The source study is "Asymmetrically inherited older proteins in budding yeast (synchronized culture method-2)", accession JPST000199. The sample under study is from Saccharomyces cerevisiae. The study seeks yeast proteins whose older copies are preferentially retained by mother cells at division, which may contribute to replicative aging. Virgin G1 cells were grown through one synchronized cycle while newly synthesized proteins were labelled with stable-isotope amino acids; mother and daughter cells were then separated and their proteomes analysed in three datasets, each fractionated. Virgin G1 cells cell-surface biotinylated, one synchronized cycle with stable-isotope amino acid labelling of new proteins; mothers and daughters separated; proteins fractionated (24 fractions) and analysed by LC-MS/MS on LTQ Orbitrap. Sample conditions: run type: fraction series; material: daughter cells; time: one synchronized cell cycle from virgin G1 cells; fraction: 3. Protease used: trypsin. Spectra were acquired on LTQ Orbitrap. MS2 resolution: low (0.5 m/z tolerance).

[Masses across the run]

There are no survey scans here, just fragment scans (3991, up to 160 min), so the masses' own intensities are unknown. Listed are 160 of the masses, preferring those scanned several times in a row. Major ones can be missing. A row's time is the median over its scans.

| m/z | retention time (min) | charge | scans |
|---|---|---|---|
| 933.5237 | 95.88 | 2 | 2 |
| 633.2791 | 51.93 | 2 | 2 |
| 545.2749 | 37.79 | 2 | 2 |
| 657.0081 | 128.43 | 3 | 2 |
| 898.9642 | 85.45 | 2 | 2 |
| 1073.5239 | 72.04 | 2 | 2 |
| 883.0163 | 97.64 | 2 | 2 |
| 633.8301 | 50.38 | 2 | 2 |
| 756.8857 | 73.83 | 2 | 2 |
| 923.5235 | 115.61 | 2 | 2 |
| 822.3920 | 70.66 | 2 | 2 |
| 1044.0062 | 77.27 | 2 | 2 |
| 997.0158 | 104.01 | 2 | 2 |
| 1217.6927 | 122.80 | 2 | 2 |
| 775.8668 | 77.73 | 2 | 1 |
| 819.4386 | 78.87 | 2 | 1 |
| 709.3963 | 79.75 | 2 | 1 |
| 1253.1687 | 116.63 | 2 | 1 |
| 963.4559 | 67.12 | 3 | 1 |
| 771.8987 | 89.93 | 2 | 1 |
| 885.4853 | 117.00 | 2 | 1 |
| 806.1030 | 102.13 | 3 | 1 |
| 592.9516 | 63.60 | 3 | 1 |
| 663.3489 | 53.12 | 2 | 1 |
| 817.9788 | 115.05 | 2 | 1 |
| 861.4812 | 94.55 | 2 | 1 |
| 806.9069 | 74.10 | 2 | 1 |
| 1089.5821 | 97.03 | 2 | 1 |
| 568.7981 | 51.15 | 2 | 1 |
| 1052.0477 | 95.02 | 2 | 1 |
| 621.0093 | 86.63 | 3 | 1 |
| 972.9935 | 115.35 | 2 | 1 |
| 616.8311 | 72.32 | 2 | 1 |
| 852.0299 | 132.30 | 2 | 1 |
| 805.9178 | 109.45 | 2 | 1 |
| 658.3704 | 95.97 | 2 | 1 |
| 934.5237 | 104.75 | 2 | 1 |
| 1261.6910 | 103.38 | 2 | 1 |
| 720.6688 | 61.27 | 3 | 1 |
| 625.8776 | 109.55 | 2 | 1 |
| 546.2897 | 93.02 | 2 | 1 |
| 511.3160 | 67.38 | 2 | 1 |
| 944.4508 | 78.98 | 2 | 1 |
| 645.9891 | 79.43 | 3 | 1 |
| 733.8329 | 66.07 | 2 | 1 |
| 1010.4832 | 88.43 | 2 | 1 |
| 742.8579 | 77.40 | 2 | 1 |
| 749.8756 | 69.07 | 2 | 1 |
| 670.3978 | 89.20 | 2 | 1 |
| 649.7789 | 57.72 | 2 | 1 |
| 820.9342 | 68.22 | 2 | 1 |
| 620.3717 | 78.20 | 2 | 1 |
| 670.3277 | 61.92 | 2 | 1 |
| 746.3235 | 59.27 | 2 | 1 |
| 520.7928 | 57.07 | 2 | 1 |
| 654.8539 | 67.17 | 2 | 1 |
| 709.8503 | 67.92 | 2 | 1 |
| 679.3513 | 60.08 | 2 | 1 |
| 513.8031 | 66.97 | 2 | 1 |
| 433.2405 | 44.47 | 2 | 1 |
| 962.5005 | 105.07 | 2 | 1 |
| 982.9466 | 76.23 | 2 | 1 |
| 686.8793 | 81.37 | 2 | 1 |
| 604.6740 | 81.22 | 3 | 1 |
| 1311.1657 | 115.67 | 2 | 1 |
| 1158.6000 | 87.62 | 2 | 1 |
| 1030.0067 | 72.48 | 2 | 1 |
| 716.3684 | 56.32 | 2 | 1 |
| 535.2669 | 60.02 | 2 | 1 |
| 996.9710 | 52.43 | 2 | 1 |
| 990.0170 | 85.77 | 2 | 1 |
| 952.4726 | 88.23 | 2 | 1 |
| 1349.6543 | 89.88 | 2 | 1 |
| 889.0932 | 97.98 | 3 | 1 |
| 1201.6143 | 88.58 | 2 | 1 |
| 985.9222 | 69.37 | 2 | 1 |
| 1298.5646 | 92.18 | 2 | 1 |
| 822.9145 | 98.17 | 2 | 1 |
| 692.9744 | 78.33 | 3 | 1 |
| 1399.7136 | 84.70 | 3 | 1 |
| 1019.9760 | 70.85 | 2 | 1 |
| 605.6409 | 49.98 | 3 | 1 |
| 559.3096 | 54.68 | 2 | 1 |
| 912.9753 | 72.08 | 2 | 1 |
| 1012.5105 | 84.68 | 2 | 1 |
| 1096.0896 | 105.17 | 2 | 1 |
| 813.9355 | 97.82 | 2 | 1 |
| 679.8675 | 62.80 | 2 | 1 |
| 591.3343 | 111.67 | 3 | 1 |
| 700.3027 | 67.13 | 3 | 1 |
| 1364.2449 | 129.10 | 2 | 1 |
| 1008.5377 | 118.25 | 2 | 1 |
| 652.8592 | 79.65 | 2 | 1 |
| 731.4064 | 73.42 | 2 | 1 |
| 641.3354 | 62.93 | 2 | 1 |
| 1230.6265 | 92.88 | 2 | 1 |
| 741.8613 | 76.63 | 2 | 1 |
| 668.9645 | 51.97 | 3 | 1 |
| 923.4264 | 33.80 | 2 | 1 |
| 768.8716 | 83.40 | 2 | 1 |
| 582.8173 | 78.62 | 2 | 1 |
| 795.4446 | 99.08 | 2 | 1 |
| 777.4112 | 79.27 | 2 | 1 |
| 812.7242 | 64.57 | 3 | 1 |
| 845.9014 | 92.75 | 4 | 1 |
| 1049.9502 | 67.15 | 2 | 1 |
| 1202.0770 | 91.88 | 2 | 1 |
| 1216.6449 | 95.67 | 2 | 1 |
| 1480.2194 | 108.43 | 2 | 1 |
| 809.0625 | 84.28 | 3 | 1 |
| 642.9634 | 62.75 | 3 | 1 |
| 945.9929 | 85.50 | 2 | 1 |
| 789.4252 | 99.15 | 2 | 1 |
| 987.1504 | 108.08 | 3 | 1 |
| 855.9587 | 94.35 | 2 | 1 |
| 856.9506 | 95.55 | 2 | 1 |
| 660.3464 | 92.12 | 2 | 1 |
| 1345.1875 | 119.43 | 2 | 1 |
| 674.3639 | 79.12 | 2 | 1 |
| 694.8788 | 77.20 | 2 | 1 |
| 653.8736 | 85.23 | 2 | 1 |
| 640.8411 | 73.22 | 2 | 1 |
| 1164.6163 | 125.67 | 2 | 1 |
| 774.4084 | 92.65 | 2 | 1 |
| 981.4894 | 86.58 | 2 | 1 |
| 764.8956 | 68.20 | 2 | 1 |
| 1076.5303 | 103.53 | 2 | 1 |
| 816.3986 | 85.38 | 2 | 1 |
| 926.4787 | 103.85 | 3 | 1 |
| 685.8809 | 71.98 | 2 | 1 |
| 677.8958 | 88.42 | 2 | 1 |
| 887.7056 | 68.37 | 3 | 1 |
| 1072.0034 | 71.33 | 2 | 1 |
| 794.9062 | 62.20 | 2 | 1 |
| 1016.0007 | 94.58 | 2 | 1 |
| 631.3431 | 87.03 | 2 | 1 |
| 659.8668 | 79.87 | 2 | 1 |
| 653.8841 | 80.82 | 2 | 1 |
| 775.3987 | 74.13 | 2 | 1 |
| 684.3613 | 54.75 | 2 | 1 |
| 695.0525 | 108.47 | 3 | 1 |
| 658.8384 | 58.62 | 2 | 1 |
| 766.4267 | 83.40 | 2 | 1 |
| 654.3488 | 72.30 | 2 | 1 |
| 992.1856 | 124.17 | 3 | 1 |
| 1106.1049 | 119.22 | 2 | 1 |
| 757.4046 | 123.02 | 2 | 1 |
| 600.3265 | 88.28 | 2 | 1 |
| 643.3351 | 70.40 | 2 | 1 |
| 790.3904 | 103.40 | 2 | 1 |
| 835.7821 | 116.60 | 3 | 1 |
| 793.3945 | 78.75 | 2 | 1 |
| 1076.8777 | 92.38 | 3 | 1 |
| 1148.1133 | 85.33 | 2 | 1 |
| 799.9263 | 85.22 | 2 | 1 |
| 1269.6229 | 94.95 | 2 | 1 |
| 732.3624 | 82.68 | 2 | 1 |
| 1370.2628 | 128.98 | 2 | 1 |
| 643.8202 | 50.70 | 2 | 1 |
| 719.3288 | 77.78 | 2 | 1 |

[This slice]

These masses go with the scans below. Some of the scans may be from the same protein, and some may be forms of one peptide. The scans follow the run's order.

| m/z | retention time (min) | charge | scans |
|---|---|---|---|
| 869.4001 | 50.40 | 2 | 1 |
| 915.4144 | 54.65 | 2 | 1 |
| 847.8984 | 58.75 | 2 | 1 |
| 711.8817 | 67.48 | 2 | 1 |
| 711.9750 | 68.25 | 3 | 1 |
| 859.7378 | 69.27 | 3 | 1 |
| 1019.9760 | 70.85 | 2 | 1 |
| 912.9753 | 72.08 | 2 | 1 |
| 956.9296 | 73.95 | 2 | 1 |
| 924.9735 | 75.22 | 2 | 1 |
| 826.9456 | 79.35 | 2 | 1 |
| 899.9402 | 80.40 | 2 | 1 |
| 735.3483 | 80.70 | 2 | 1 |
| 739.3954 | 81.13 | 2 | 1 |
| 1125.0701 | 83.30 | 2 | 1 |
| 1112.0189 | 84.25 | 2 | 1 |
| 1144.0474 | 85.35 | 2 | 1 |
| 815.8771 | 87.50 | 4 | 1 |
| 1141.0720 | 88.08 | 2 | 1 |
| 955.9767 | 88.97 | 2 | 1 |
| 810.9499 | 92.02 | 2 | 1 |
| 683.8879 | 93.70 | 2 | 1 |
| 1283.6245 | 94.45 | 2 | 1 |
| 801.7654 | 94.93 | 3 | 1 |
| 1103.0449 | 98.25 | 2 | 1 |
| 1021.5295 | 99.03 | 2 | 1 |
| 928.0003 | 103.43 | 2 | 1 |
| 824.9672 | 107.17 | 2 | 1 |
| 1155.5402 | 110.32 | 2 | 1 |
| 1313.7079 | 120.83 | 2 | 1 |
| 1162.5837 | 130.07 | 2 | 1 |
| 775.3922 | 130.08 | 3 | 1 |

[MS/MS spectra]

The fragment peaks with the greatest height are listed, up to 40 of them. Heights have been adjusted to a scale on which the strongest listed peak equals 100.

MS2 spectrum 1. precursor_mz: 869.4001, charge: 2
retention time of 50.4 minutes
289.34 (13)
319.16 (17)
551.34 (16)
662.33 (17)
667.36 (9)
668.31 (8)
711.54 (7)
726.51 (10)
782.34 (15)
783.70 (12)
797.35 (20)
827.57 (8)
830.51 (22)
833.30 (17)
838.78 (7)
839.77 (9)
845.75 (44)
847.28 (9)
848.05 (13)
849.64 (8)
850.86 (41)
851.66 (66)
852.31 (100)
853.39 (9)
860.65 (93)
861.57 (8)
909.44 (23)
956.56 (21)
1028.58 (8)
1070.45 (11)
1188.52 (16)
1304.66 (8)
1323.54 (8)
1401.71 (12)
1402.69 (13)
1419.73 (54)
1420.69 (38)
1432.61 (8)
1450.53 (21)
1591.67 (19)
Labelled peaks:
- 319.16: y3
- 668.31: y6
- 782.34: y7
- 726.51: b6
- 827.57: b7
- 956.56: b8
- 1070.45: b9
- 1304.66: b11
- 1419.73: b12
- 1591.67: b14
- 1401.71: b12-H2O
- 1402.69: b12-NH3
- 860.65: precursor-H2O(2+)
- 1420.69: b12+i
Proposed sequence: RPLETETENSFDGDK
Assignment confidence: 99%

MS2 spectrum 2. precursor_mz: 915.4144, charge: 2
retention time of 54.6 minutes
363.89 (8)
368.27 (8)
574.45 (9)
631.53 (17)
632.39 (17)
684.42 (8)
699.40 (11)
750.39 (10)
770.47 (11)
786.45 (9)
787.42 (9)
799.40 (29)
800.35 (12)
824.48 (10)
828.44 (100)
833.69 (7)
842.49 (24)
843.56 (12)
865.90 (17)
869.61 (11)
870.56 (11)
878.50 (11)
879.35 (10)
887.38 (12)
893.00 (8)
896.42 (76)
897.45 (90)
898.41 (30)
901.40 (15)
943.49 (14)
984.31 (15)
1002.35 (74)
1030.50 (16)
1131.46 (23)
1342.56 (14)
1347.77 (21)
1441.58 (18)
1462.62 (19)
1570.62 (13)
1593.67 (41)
Labelled peaks:
- 828.44: y7
- 943.49: y8
- 1030.50: y9
- 1131.46: y10
- 1347.77: y12
- 1462.62: y13
- 1593.67: y14
- 865.90: y15(2+)
- 368.27: b3
- 699.40: b6
- 800.35: b7
- 887.38: b8
- 1002.35: b9
- 1342.56: b12
- 1441.58: b13
- 1570.62: b14
- 842.49: b15(2+)
- 984.31: b9-H2O
Proposed sequence: VHMDSETSDPNEVEIK
Assignment confidence: 99%

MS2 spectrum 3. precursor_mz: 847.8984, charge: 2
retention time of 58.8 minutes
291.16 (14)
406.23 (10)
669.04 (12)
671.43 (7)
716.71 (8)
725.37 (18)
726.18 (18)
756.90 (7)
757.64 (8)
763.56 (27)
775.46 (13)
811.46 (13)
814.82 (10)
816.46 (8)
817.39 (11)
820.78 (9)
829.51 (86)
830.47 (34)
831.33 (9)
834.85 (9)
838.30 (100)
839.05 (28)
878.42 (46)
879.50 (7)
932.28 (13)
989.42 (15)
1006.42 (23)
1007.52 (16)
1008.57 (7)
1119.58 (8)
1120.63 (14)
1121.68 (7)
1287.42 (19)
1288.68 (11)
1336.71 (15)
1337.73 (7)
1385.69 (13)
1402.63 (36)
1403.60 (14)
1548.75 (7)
Labelled peaks:
- 763.56: y6
- 878.42: y7
- 1006.42: y8
- 1119.58: y9
- 725.37: y12(2+)
- 817.39: b8
- 932.28: b9
- 1385.69: b13
- 1548.75: b14
- 989.42: y8-NH3
- 671.43: b7-H2O
- 879.50: y7+i
- 1007.52: y8+i
Proposed sequence: TSGENSIQDPQEVYK
Assignment confidence: 99%

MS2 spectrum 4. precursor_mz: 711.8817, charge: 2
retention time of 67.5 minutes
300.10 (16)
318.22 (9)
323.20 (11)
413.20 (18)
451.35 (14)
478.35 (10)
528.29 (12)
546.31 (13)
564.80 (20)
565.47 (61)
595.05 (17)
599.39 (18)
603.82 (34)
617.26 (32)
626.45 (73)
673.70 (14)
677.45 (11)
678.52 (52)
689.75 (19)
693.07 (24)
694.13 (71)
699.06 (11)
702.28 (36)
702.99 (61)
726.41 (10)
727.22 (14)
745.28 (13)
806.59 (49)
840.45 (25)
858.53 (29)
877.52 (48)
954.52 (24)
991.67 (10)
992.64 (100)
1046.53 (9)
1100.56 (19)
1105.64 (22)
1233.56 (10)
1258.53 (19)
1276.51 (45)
Labelled peaks:
- 323.20: y3
- 451.35: y4
- 565.47: y5
- 678.52: y6
- 806.59: y7
- 877.52: y8
- 992.64: y9
- 1105.64: y10
- 603.82: y11(2+)
- 318.22: b3
- 546.31: b5
- 617.26: b6
- 745.28: b7
- 858.53: b8
- 1100.56: b10
- 595.05: y11-H2O(2+)
- 300.10: b3-H2O
- 413.20: b4-H2O
- 528.29: b5-H2O
- 599.39: b6-H2O
- 840.45: b8-H2O
- 954.52: b9-H2O
- 702.99: precursor-H2O(2+)
Proposed sequence: SETIDAQINQGLK[Label:13C(6)]
Assignment confidence: 99%

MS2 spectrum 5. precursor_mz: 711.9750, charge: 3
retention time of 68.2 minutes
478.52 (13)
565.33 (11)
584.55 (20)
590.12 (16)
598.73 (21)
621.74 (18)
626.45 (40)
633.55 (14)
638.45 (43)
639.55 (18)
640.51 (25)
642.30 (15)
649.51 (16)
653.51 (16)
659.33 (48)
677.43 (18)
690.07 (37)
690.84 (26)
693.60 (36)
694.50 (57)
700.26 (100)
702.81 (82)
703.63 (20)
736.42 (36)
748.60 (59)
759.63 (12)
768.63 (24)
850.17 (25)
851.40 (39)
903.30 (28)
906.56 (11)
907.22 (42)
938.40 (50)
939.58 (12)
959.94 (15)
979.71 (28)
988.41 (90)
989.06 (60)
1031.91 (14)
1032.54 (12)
Labelled peaks:
- 700.26: y12(2+)
- 768.63: y13(2+)
- 850.17: y14(2+)
- 907.22: y15(2+)
- 988.41: y16(2+)
- 659.33: y16(3+)
- 1031.91: y17(2+)
- 736.42: b6
Proposed sequence: ASYNYHPDELSDSDSNWK[Label:13C(6)]
Assignment confidence: 80%
Other possibilities: anything else [20%]

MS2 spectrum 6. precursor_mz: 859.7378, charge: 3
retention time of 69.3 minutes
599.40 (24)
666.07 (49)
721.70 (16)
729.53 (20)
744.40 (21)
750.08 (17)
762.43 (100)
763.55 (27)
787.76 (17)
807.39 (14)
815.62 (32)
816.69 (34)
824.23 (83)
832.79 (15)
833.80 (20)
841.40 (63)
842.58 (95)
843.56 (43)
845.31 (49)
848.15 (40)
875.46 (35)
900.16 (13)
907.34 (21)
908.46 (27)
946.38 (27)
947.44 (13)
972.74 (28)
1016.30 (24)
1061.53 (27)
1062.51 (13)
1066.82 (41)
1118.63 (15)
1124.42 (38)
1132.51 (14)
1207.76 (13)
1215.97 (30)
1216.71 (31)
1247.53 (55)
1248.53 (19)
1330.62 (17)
Labelled peaks:
- 599.40: y5
- 762.43: y6
- 875.46: y7
- 946.38: y8
- 1061.53: y9
- 1132.51: y10
- 1330.62: y12
- 666.07: y12(2+)
- 787.76: y14(2+)
- 972.74: y17(2+)
- 1016.30: y18(2+)
- 1066.82: y19(2+)
- 1124.42: y20(2+)
- 1118.63: b10
- 1247.53: b11
- 816.69: b15(2+)
- 908.46: b17(2+)
- 1215.97: b22(2+)
- 744.40: y6-H2O
- 807.39: b15-H2O(2+)
- 750.08: b14-H2O(2+) or y20(3+)
- 763.55: y6+i
- 947.44: y8+i
- 1062.51: y9+i
- 1248.53: b11+i
Proposed sequence: NSEDTSIQKDEPTADAIYTDVHK
Assignment confidence: 99%

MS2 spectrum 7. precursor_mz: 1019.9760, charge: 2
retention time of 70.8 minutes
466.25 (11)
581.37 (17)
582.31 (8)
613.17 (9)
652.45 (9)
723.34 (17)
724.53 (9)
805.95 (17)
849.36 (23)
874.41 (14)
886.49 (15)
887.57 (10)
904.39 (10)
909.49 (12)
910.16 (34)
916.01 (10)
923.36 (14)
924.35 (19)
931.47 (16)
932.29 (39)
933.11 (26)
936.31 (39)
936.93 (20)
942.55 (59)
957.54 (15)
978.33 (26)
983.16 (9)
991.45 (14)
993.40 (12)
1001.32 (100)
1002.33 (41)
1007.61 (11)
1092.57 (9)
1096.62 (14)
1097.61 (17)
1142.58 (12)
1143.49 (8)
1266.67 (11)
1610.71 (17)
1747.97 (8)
Labelled peaks: nothing assigned
Proposed sequence: not identified

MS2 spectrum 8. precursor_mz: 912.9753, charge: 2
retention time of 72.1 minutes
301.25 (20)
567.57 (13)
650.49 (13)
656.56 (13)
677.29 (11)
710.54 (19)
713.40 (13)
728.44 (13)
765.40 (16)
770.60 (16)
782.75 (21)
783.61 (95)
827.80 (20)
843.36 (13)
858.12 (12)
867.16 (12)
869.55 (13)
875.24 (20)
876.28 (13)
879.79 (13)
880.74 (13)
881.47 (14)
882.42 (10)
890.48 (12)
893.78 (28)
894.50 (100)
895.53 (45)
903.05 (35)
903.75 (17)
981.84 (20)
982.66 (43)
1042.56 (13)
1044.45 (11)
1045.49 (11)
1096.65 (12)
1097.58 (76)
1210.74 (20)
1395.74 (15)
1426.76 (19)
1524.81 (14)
Labelled peaks:
- 783.61: y7
- 982.66: y9
- 1097.58: y10
- 1210.74: y11
- 656.56: y12(2+)
- 1426.76: y13
- 770.60: y14(2+)
- 728.44: b7
- 843.36: b8
- 1042.56: b10
- 765.40: y7-H2O
- 894.50: y8-NH3
- 710.54: b7-H2O
- 895.53: y8-NH3+i
Proposed sequence: AVDIDTIDAQPLHEGPK[Label:13C(6)]
Assignment confidence: 99%

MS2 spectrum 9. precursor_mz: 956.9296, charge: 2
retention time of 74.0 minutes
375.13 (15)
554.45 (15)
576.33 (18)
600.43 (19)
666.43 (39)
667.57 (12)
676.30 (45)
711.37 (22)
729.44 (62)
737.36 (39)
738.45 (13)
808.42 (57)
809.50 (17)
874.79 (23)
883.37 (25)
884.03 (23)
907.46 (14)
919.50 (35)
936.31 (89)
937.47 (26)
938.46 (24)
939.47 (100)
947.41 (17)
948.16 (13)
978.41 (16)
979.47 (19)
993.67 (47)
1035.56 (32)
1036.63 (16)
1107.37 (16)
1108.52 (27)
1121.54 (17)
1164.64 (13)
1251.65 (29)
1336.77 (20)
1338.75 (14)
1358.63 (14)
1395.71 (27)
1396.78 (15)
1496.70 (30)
Labelled peaks:
- 375.13: y3
- 666.43: y5
- 737.36: y6
- 808.42: y7
- 936.31: y8
- 1035.56: y9
- 1164.64: y10
- 1251.65: y11
- 1338.75: y12
- 1395.71: y13
- 1496.70: y14
- 883.37: y17(2+)
- 919.50: y8-NH3
- 948.16: precursor-H2O(2+)
- 667.57: y5+i
- 738.45: y6+i
- 809.50: y7+i
- 937.47: y8+i
- 1036.63: y9+i
- 1396.78: y13+i
Proposed sequence: FPGDTGSSEVQAAC[Carbamidomethyl]MTVR
Assignment confidence: 99%

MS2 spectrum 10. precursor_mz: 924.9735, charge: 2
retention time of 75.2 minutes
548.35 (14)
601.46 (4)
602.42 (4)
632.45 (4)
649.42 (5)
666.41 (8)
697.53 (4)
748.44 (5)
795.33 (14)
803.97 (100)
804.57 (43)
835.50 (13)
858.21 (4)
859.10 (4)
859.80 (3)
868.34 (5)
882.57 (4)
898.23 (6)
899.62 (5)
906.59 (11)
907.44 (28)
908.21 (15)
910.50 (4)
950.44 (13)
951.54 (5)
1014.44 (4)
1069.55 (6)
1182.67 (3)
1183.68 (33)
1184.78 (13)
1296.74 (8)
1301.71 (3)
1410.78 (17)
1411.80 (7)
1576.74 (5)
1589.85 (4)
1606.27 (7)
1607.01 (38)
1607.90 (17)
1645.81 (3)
Labelled peaks:
- 1069.55: y10
- 1183.68: y11
- 1296.74: y12
- 1410.78: y13
- 1607.01: y15
- 803.97: y15(2+)
- 666.41: b6
- 1182.67: b11
- 1589.85: y15-NH3
- 859.10: y16-H2O(2+)
- 1184.78: y11+i
- 1411.80: y13+i
- 1607.90: y15+i
Proposed sequence: NQPVNINLDSSITQDGK[Label:13C(6)]
Assignment confidence: 90%

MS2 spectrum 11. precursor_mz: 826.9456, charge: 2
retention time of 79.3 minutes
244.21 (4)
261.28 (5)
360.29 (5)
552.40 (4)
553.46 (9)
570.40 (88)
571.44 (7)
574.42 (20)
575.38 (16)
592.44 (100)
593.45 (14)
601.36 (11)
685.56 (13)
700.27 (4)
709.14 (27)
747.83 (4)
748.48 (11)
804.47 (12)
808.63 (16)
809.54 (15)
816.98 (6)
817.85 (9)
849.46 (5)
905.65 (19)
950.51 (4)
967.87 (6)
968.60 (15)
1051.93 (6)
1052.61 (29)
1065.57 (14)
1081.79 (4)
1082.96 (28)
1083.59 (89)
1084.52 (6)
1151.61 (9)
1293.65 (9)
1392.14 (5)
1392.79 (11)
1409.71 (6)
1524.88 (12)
Labelled peaks:
- 1083.59: y9
- 570.40: b5
- 1151.61: b10
- 1065.57: y9-H2O
- 552.40: b5-H2O
- 553.46: b5-NH3
- 817.85: precursor-H2O(2+)
- 571.44: b5+i
- 1084.52: y9+i
Proposed sequence: MGRPQGHHLHELIK
Assignment confidence: 35%
Other possibilities: M[Oxidation]NATKELTFNLLNK [5%]; anything else [60%]
More than one sequence is compatible with the scan.

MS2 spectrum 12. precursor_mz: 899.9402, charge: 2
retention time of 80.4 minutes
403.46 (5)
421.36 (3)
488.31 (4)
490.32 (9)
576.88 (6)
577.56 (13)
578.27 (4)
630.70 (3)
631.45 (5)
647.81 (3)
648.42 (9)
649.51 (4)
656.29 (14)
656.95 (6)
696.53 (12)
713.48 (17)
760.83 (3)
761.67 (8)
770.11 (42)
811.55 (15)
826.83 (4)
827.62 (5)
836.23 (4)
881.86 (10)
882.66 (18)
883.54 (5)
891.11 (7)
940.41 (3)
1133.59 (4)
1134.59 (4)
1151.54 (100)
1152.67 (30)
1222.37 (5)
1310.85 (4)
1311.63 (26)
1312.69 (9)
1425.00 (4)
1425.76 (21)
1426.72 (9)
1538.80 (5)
Labelled peaks:
- 696.53: y6
- 811.55: y7
- 940.41: y8
- 1151.54: y10
- 1311.63: y11
- 656.29: y11(2+)
- 1425.76: y12
- 713.48: y12(2+)
- 1538.80: y13
- 770.11: y13(2+)
- 488.31: b4
- 648.42: b5
- 1133.59: y10-H2O
- 631.45: b5-NH3
- 891.11: precursor-H2O(2+)
- 649.51: b5+i
- 1152.67: y10+i
- 1312.69: y11+i
- 1426.72: y12+i
Proposed sequence: FIINC[Carbamidomethyl]PNEDLSSVER[Label:13C(6)]
Assignment confidence: 99%

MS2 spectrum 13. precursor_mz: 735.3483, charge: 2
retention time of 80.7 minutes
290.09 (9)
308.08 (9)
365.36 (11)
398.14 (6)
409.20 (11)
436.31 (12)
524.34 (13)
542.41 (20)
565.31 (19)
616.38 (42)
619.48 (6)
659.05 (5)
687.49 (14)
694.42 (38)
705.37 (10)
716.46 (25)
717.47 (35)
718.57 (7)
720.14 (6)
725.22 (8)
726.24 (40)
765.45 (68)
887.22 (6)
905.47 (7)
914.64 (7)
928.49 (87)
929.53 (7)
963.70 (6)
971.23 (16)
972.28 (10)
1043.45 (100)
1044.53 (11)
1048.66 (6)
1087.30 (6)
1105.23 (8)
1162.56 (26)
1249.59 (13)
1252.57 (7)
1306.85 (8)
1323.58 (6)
Labelled peaks:
- 1162.56: y10
- 1249.59: y11
- 1306.85: y12
- 308.08: b3
- 616.38: y11-H2O(2+)
- 290.09: b3-H2O
- 726.24: precursor-H2O(2+)
Proposed sequence: YGSLDYAEEAFAK[Label:13C(6)]
Assignment confidence: 25%
Other possibilities: anything else [75%]

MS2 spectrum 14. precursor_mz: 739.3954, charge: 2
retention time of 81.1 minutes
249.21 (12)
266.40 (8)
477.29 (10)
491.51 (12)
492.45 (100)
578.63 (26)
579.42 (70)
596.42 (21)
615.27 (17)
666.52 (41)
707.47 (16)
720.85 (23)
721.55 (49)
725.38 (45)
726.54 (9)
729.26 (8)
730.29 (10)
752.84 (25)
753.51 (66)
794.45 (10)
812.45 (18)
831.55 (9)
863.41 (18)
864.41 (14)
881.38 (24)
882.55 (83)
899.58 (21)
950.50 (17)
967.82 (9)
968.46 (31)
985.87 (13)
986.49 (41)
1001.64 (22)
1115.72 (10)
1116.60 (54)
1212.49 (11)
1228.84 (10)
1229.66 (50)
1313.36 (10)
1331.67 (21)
Labelled peaks: nothing assigned
Proposed sequence: unassigned

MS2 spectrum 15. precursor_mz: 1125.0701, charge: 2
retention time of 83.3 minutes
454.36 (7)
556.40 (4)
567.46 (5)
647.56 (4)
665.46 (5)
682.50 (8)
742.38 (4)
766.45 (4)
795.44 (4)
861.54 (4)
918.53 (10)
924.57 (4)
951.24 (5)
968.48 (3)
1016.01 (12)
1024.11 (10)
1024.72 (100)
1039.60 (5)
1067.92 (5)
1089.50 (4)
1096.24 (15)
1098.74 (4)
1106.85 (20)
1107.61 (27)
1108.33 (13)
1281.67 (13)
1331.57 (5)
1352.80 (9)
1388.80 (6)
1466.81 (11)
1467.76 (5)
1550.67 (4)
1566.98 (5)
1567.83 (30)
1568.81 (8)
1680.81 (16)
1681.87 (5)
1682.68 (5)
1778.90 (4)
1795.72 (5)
Labelled peaks:
- 454.36: y4
- 567.46: y5
- 795.44: y7
- 924.57: y8
- 1039.60: y9
- 1281.67: y11
- 1352.80: y12
- 1466.81: y13
- 1680.81: y15
- 1024.72: y19(2+)
- 968.48: b10
- 766.45: b8-NH3
- 1550.67: b15-NH3
- 1778.90: b17-NH3
- 682.50: y6 or b7
- 1567.83: y14 or b15
- 1467.76: y13+i
- 1681.87: y15+i
Proposed sequence: NSPGNVITNANQDEIDISTLK[Label:13C(6)]
Assignment confidence: 99%

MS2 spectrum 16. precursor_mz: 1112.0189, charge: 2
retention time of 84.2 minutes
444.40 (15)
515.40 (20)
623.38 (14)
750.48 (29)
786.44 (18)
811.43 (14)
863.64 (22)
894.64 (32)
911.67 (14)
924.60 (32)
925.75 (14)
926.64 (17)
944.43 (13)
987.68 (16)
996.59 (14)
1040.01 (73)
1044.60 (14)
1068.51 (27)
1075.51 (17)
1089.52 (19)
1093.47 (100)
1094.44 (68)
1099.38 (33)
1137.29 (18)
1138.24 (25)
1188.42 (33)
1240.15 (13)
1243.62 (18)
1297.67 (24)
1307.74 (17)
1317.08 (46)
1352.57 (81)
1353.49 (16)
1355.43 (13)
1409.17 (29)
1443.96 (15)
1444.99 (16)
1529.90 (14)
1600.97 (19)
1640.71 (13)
Labelled peaks:
- 811.43: y6
- 926.64: y7
- 1529.90: y13
- 1600.97: y14
- 1040.01: y19(2+)
- 1068.51: y20(2+)
- 623.38: b7
- 1297.67: b14
- 1640.71: b17
Proposed sequence: SGPPANVASSDTNVDEVFFNR
Assignment confidence: 90%

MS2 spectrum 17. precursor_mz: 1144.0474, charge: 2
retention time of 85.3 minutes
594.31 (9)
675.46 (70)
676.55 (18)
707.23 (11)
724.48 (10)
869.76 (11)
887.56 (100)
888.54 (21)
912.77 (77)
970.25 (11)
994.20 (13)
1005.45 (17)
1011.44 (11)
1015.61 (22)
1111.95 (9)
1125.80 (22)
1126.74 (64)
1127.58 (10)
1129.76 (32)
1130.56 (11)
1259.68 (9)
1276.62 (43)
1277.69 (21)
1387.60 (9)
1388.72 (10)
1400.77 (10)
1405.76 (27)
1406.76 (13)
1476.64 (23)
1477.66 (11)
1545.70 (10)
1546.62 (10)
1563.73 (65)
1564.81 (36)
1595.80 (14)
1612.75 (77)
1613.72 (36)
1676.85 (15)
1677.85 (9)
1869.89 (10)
Labelled peaks:
- 675.46: y7
- 887.56: y9
- 1015.61: y10
- 1129.76: y11
- 1276.62: y12
- 1405.76: y13
- 1476.64: y14
- 1563.73: y15
- 1676.85: y16
- 912.77: y17(2+)
- 970.25: y18(2+)
- 1005.45: y19(2+)
- 724.48: b6
- 1011.44: b9
- 1400.77: b12
- 1612.75: b14
- 1869.89: b17
- 1259.68: y12-NH3
- 1388.72: y13-NH3
- 1545.70: y15-H2O
- 594.31: b5-NH3
- 707.23: b6-NH3
- 1595.80: b14-NH3
- 676.55: y7+i
- 888.54: y9+i
- 1130.56: y11+i
- 1277.69: y12+i
- 1406.76: y13+i
- 1477.66: y14+i
- 1546.62: y15-H2O+i
- 1564.81: y15+i
- 1613.72: b14+i
- 1677.85: y16+i
Proposed sequence: NYADFISAEFNKPDGTVAEAK
Assignment confidence: 99%

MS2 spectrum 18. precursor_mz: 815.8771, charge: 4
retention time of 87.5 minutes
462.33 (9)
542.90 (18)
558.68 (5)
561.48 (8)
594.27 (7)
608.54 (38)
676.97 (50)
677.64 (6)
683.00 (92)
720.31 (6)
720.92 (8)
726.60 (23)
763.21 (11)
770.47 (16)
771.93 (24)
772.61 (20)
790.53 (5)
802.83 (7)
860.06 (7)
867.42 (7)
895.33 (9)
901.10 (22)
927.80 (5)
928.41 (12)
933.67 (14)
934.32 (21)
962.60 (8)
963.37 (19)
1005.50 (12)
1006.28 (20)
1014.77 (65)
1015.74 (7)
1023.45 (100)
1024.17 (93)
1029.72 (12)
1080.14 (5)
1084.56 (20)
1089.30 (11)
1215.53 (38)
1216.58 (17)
Labelled peaks: nothing assigned
Proposed sequence: unknown

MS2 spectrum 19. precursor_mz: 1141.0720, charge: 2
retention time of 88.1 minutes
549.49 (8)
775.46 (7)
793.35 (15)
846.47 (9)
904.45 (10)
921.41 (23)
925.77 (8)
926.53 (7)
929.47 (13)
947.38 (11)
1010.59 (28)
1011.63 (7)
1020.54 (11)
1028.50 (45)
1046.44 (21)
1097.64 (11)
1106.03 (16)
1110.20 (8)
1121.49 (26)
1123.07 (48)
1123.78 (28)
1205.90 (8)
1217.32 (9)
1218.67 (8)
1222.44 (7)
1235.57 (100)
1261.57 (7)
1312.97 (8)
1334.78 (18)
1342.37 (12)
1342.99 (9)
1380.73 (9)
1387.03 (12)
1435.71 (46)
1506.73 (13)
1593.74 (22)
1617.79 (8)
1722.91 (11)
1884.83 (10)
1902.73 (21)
Labelled peaks:
- 793.35: y7
- 921.41: y8
- 1020.54: y9
- 1121.49: y10
- 1235.57: y11
- 1334.78: y12
- 1435.71: y13
- 1506.73: y14
- 1593.74: y15
- 1722.91: y16
- 775.46: b7
- 846.47: b8
- 947.38: b9
- 1046.44: b10
- 1261.57: b12
- 1617.79: b15
- 904.45: y8-NH3
- 1218.67: y11-NH3
- 929.47: b9-H2O
- 1028.50: b10-H2O
- 1884.83: b18-H2O
Proposed sequence: FGQILESATVNTVQEDGIMTK
Assignment confidence: 99%

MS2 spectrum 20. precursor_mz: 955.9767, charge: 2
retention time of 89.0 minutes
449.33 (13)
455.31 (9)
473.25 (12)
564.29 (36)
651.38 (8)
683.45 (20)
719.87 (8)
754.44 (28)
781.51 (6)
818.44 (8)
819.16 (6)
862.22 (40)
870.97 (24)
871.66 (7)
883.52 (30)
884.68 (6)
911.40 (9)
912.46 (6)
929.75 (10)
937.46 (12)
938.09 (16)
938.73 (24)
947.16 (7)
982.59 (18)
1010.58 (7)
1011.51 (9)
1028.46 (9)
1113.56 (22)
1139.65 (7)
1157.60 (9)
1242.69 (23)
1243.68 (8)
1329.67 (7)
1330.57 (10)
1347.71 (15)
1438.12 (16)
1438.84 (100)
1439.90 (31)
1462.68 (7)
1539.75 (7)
Labelled peaks:
- 683.45: y6
- 754.44: y7
- 883.52: y8
- 982.59: y9
- 1113.56: y10
- 1242.69: y11
- 1438.84: y13
- 719.87: y13(2+)
- 1539.75: y14
- 870.97: y16(2+)
- 473.25: b5
- 1028.46: b10
- 1157.60: b11
- 818.44: y15-H2O(2+)
- 862.22: y16-H2O(2+)
- 651.38: b7-H2O
- 781.51: b8-NH3
- 911.40: b9-H2O
- 1010.58: b10-H2O
- 1011.51: b10-NH3
- 1139.65: b11-H2O
- 455.31: y4 or b5-H2O
- 947.16: precursor-H2O(2+)
- 884.68: y8+i
- 1243.68: y11+i
- 1439.90: y13+i
Proposed sequence: AVSNTPVEMVEALDSSQK[Label:13C(6)]
Assignment confidence: 99%

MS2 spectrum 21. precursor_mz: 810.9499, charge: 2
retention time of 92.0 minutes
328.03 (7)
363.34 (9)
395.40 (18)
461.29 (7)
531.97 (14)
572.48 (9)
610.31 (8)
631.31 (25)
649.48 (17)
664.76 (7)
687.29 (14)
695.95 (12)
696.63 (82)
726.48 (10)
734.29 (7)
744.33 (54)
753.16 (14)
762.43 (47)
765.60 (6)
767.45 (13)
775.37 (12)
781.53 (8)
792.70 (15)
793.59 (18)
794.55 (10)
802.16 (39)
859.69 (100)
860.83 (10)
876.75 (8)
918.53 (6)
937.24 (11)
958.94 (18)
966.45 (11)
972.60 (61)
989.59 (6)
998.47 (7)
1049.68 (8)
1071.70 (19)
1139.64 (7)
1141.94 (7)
Labelled peaks:
- 859.69: y9
- 972.60: y10
- 1071.70: y11
- 610.31: y12(2+)
- 695.95: y14(2+)
- 649.48: b6
- 328.03: b3-H2O
- 631.31: b6-H2O
- 744.33: b7-H2O
- 734.29: a7
- 762.43: b7 or y8
- 802.16: precursor-H2O(2+)
- 860.83: y9+i
Proposed sequence: TEDGFVIPALPAAVSK[Label:13C(6)]
Assignment confidence: 70%
Other possibilities: anything else [30%]

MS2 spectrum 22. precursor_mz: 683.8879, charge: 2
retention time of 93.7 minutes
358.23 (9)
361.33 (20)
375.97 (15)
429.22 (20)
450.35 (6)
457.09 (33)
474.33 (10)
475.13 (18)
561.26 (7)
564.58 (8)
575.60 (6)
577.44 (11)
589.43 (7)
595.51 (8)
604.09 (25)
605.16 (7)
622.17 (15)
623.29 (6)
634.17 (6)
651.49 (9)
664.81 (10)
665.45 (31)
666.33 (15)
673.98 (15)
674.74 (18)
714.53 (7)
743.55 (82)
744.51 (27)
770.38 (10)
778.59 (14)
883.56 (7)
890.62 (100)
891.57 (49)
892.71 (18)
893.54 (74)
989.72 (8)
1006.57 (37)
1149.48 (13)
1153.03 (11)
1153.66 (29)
Labelled peaks:
- 450.35: y4
- 564.58: y5
- 778.59: y7
- 893.54: y8
- 1006.57: y9
- 1153.66: y10
- 577.44: y10(2+)
- 361.33: b3
- 474.33: b4
- 589.43: b5
- 989.72: y9-NH3
- 561.26: a5
- 674.74: precursor-H2O(2+)
Proposed sequence: VNFIDVDNLIAK[Label:13C(6)]
Assignment confidence: 99%

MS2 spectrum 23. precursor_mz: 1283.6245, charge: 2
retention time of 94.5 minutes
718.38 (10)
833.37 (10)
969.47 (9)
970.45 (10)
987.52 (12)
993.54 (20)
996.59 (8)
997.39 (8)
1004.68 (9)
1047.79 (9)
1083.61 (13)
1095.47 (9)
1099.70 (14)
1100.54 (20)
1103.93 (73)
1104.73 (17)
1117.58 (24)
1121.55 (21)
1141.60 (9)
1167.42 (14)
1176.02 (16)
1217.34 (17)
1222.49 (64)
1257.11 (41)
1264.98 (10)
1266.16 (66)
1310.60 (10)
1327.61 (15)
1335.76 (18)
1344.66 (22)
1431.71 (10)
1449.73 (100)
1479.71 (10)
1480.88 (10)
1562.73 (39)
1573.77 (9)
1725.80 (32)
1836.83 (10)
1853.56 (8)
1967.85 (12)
Labelled peaks:
- 718.38: y6
- 833.37: y7
- 993.54: y8
- 1121.55: y9
- 1222.49: y10
- 1335.76: y11
- 1449.73: y12
- 1562.73: y13
- 1725.80: y14
- 1967.85: y16
- 1141.60: y19(2+)
- 1004.68: b9
- 1117.58: b10
- 1344.66: b12
- 1573.77: b14
- 1431.71: y12-H2O
- 1836.83: y15-NH3
- 987.52: b9-NH3
- 1099.70: b10-H2O
- 1100.54: b10-NH3
- 1327.61: b12-NH3
Proposed sequence: NGLLSNNQYINLTQC[Carbamidomethyl]DTLEDLK
Assignment confidence: 99%

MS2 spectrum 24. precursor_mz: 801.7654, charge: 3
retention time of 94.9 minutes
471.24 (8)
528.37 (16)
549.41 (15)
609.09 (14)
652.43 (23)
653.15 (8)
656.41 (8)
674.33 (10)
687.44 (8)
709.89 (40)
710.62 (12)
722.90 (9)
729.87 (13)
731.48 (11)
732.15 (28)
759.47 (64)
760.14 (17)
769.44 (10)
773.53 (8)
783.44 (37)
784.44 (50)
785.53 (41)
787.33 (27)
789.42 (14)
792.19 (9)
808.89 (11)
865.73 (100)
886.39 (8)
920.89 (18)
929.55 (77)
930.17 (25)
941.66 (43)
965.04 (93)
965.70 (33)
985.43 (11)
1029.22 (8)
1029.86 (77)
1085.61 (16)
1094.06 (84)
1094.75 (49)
Labelled peaks:
- 941.66: y8
- 471.24: y8(2+)
- 609.09: y10(2+)
- 652.43: y11(2+)
- 709.89: y12(2+)
- 759.47: y13(2+)
- 808.89: y14(2+)
- 865.73: y15(2+)
- 929.55: y16(2+)
- 965.04: y17(2+)
- 1029.86: y18(2+)
- 1094.06: y19(2+)
- 729.87: y19(3+)
- 674.33: b6
- 787.33: b7
- 886.39: b8
- 985.43: b9
- 732.15: b13(2+)
- 656.41: b6-H2O
- 769.44: b7-H2O
- 722.90: b13-H2O(2+)
Proposed sequence: TDEEAQIVVDSLR[Label:13C(6)]PYTVQLSK[Label:13C(6)]
Assignment confidence: 99%

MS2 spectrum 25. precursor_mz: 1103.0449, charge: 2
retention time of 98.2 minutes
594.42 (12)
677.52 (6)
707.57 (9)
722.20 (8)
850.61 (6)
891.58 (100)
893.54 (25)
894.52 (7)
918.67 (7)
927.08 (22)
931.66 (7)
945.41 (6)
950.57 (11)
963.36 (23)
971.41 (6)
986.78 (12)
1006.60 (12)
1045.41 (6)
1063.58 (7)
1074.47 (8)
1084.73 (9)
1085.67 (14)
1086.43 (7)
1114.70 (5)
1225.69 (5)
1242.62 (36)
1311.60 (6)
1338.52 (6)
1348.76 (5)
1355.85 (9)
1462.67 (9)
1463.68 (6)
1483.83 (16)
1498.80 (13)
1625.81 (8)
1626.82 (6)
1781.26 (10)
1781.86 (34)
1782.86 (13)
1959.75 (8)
Labelled peaks:
- 1114.70: y9
- 1242.62: y10
- 1355.85: y11
- 1483.83: y12
- 1782.86: y15
- 722.20: b6
- 963.36: b8
- 1225.69: y10-NH3
- 1338.52: y11-NH3
- 945.41: b8-H2O
- 1074.47: b9-NH3
- 1063.58: a9
Proposed sequence: C[Carbamidomethyl]FDEAVQIQPVFNELYAR[Label:13C(6)]
Assignment confidence: 90%

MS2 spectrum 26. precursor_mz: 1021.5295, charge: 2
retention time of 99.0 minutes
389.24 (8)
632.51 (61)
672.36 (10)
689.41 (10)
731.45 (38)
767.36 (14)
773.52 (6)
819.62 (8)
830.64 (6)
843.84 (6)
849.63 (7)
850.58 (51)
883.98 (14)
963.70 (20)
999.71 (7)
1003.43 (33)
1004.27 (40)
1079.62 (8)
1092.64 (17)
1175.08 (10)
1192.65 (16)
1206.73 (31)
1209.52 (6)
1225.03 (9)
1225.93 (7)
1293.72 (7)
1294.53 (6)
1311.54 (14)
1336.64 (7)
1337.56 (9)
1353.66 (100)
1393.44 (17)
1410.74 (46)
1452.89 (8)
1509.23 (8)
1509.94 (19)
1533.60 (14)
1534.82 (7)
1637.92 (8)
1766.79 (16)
Labelled peaks:
- 850.58: y7
- 963.70: y8
- 1092.64: y9
- 1206.73: y10
- 1353.66: y11
- 1452.89: y12
- 1509.94: y13
- 1637.92: y14
- 1766.79: y15
- 883.98: y15(2+)
- 689.41: b6
- 1079.62: b9
- 1192.65: b10
- 1336.64: y11-NH3
- 672.36: b6-NH3
Proposed sequence: FQEQGVFNEILVNEIEK[Label:13C(6)]
Assignment confidence: 99%

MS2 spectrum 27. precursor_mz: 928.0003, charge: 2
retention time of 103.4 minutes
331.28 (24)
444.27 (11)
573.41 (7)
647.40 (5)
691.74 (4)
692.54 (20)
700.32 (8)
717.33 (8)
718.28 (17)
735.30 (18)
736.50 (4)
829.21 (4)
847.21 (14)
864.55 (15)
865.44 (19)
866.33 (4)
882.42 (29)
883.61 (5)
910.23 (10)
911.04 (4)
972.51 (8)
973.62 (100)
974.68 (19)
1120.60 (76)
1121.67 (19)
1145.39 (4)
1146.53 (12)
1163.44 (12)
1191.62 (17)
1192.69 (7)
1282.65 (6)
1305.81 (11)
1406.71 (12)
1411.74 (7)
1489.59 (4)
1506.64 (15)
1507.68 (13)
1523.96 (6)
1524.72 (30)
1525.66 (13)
Labelled peaks:
- 692.54: y6
- 973.62: y9
- 1120.60: y10
- 1191.62: y11
- 1305.81: y12
- 1406.71: y13
- 735.30: b7
- 882.42: b8
- 1163.44: b11
- 647.40: b6-NH3
- 717.33: b7-H2O
- 718.28: b7-NH3
- 864.55: b8-H2O
- 865.44: b8-NH3
- 1145.39: b11-H2O
- 1146.53: b11-NH3
- 866.33: b8-NH3+i
- 883.61: b8+i
- 974.68: y9+i
- 1121.67: y10+i
- 1192.69: y11+i
Proposed sequence: VDSFTNAFPAILEIPSK[Label:13C(6)]
Assignment confidence: 90%

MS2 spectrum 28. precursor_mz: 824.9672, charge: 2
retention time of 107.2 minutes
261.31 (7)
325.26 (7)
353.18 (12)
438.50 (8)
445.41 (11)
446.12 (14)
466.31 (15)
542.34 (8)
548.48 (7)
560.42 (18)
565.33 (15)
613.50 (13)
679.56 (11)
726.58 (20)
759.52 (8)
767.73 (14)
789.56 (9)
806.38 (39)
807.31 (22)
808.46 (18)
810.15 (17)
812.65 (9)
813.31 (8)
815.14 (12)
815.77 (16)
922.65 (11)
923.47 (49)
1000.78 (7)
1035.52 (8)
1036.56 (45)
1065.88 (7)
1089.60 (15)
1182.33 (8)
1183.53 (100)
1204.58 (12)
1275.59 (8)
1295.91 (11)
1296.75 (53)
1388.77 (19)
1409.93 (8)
Labelled peaks:
- 679.56: y7
- 808.46: y8
- 923.47: y9
- 1036.56: y10
- 1183.53: y11
- 1296.75: y12
- 1409.93: y13
- 789.56: y15(2+)
- 353.18: b4
- 466.31: b5
- 613.50: b6
- 726.58: b7
- 548.48: y6-H2O
- 325.26: a4
- 438.50: a5
- 815.77: precursor-H2O(2+)
Proposed sequence: APAIIFIDELDAIGGK[Label:13C(6)]
Assignment confidence: 99%

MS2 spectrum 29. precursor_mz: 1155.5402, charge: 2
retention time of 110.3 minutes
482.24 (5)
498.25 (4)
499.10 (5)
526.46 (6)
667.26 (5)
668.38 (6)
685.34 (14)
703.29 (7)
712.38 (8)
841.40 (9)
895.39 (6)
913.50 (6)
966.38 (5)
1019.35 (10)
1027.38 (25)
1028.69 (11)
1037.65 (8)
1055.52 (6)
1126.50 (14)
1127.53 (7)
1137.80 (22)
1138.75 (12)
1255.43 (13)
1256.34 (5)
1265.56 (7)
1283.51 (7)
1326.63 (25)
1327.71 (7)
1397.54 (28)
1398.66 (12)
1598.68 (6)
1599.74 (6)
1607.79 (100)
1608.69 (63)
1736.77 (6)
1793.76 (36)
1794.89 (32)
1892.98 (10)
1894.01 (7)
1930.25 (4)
Labelled peaks:
- 526.46: y4
- 712.38: y5
- 841.40: y6
- 1027.38: y7
- 1126.50: y8
- 1255.43: y9
- 1326.63: y10
- 1397.54: y11
- 1607.79: y13
- 1736.77: y14
- 1793.76: y15
- 1892.98: y16
- 1019.35: y18(2+)
- 703.29: b7
- 913.50: b9
- 1055.52: b11
- 1283.51: b13
- 1598.68: b15
- 499.10: b5-H2O
- 685.34: b7-H2O
- 895.39: b9-H2O
- 966.38: b10-H2O
- 1037.65: b11-H2O
- 1265.56: b13-H2O
- 1127.53: y8+i
- 1256.34: y9+i
- 1327.71: y10+i
- 1398.66: y11+i
- 1599.74: b15+i
- 1608.69: y13+i
- 1794.89: y15+i
- 1894.01: y16+i
Proposed sequence: C[Carbamidomethyl]LGSVGEPIAAEVWEWYSEK
Assignment confidence: 99%

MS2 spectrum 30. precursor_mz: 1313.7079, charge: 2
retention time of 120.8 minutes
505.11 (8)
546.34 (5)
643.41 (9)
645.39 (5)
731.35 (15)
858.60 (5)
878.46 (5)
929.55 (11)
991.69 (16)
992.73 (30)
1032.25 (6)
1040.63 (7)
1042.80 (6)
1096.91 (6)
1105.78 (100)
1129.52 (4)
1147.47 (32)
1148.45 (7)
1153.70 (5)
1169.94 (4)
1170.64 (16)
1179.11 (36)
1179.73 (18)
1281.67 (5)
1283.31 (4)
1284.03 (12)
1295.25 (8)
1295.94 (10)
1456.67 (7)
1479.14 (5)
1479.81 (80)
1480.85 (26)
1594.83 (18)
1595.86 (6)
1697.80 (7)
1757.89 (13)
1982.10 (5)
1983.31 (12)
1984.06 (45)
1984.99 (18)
Labelled peaks:
- 546.34: y6
- 645.39: y7
- 858.60: y9
- 929.55: y10
- 1170.64: y12
- 1479.81: y15
- 1594.83: y16
- 1757.89: y17
- 1984.06: y19
- 992.73: y19(2+)
- 1105.78: y21(2+)
- 1179.11: y22(2+)
- 643.41: b6
- 1147.47: b10
- 1456.67: b13
- 1697.80: b15
- 1982.10: b18
- 1153.70: y12-NH3
- 731.35: y15-H2O(2+)
- 1129.52: b10-H2O
- 1148.45: b10+i
- 1480.85: y15+i
- 1595.86: y16+i
- 1984.99: y19+i
Proposed sequence: IGVFPEPEYDPVIQIANVVSIAGAK
Assignment confidence: 99%

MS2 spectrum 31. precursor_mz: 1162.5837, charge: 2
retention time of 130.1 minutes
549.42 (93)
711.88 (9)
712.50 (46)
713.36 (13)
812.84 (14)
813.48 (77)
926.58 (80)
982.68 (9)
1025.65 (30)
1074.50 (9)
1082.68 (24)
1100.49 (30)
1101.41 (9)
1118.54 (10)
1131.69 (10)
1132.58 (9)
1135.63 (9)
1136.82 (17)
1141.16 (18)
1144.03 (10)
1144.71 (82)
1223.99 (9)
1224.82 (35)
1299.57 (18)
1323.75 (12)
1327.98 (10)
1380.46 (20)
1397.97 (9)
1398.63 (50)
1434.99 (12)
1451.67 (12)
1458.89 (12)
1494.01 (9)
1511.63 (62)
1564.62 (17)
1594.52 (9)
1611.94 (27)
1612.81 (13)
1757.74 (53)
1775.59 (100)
Labelled peaks:
- 549.42: y5
- 712.50: y6
- 813.48: y7
- 926.58: y8
- 1025.65: y9
- 1224.82: y11
- 1323.75: y12
- 1451.67: y13
- 1611.94: y14
- 1100.49: b9
- 1299.57: b11
- 1398.63: b12
- 1511.63: b13
- 1135.63: y10-H2O
- 1082.68: b9-H2O
- 1101.41: b9+i
Proposed sequence: ELLEEVC[Carbamidomethyl]QVAQVLTYSMGVR
Assignment confidence: 90%

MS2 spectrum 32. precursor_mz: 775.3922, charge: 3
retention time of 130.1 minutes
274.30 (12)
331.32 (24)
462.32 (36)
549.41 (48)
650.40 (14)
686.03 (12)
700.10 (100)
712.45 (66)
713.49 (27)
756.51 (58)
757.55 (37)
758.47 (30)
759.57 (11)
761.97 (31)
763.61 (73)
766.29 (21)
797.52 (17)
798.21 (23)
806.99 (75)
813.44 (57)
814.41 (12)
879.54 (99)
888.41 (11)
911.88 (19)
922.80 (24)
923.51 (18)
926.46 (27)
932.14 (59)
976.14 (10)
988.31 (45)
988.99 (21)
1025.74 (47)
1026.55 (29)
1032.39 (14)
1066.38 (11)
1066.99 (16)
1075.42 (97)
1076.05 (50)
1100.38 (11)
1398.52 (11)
Same neutral mass as scan 31, in a different charge state and at about the same time. Shared peaks include scan 31's y5, y6, y7, y8 and y9.
Labelled peaks:
- 274.30: y2
- 331.32: y3
- 462.32: y4
- 549.41: y5
- 712.45: y6
- 813.44: y7
- 926.46: y8
- 1025.74: y9
- 650.40: b11(2+)
- 700.10: b12(2+)
- 756.51: b13(2+)
- 888.41: b15(2+)
- 932.14: b16(2+)
- 1075.42: b19(2+)
- 797.52: y14-H2O(2+)
- 976.14: y17-H2O(2+)
- 879.54: b15-H2O(2+)
- 798.21: b14-H2O(2+) or y14-NH3(2+)
- 814.41: y7+i
- 1026.55: y9+i
Proposed sequence: ELLEEVC[Carbamidomethyl]QVAQVLTYSMGVR
Assignment confidence: 99%

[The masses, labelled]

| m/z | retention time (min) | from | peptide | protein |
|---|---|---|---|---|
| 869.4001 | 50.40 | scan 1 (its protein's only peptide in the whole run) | RPLETETENSFDGDK | DRN1 (rests on one peptide) |
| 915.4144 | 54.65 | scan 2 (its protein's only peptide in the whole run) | VHMDSETSDPNEVEIK | DIS3 (rests on one peptide) |
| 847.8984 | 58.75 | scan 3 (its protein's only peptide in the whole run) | TSGENSIQDPQEVYK | YPR022C (rests on one peptide) |
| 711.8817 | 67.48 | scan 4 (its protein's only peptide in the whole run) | SETIDAQINQGLK[Label:13C(6)] | YOL098C (rests on one peptide) |
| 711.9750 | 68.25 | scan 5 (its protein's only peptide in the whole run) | ASYNYHPDELSDSDSNWK[Label:13C(6)] (uncertain) | TOS7, if the peptide is right (rests on one peptide) |
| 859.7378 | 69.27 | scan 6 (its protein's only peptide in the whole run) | NSEDTSIQKDEPTADAIYTDVHK | FHL1 (rests on one peptide) |
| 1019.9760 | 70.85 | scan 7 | unknown | - |
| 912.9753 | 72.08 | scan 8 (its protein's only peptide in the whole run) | AVDIDTIDAQPLHEGPK[Label:13C(6)] | VBA4 (rests on one peptide) |
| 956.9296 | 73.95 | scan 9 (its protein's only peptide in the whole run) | FPGDTGSSEVQAAC[Carbamidomethyl]MTVR | MRPS28 (rests on one peptide) |
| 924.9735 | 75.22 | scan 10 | NQPVNINLDSSITQDGK[Label:13C(6)] | POM152 |
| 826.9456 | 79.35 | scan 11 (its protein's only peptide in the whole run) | MGRPQGHHLHELIK (only a guess) | NCE101, if the peptide is right (rests on one peptide) |
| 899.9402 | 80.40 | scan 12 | FIINC[Carbamidomethyl]PNEDLSSVER[Label:13C(6)] | DCP2 |
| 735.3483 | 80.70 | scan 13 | YGSLDYAEEAFAK[Label:13C(6)] (only a guess) | CYC8, if the peptide is right |
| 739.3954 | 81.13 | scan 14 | unknown | - |
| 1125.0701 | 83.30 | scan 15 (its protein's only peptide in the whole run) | NSPGNVITNANQDEIDISTLK[Label:13C(6)] | IES3 (rests on one peptide) |
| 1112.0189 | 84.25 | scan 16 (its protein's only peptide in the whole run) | SGPPANVASSDTNVDEVFFNR | VPS35 (rests on one peptide) |
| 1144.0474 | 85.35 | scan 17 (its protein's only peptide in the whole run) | NYADFISAEFNKPDGTVAEAK | MSC6 (rests on one peptide) |
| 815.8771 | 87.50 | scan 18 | unknown | - |
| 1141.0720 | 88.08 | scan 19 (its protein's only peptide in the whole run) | FGQILESATVNTVQEDGIMTK | IDP2 (rests on one peptide) |
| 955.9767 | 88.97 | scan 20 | AVSNTPVEMVEALDSSQK[Label:13C(6)] | TMA108 |
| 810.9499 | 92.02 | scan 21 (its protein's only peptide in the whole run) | TEDGFVIPALPAAVSK[Label:13C(6)] (uncertain) | RPC82, if the peptide is right (rests on one peptide) |
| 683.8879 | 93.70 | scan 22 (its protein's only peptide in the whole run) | VNFIDVDNLIAK[Label:13C(6)] | PET123 (rests on one peptide) |
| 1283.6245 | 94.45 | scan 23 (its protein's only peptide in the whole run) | NGLLSNNQYINLTQC[Carbamidomethyl]DTLEDLK | VMA6 (rests on one peptide) |
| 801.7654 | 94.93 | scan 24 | TDEEAQIVVDSLR[Label:13C(6)]PYTVQLSK[Label:13C(6)] | PUF4 |
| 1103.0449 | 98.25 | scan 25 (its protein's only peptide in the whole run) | C[Carbamidomethyl]FDEAVQIQPVFNELYAR[Label:13C(6)] | GSH2 (rests on one peptide) |
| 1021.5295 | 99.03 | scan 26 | FQEQGVFNEILVNEIEK[Label:13C(6)] | BEM2 |
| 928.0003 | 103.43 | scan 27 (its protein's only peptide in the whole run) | VDSFTNAFPAILEIPSK[Label:13C(6)] | VMA7 (rests on one peptide) |
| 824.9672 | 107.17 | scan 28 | APAIIFIDELDAIGGK[Label:13C(6)] | YME1 |
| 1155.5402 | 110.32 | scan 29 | C[Carbamidomethyl]LGSVGEPIAAEVWEWYSEK | ACS1 |
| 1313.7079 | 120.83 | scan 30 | IGVFPEPEYDPVIQIANVVSIAGAK | POL3 |
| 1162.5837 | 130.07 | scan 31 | ELLEEVC[Carbamidomethyl]QVAQVLTYSMGVR | ACS1 |
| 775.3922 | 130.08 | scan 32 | ELLEEVC[Carbamidomethyl]QVAQVLTYSMGVR | ACS1 |

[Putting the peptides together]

- Scans 29, 31 and 32: 2 peptides of Acetyl-coenzyme A synthetase 1 (ACS1, Q01574). These scans cover residues 168-187 and 438-457 of its 713 residues.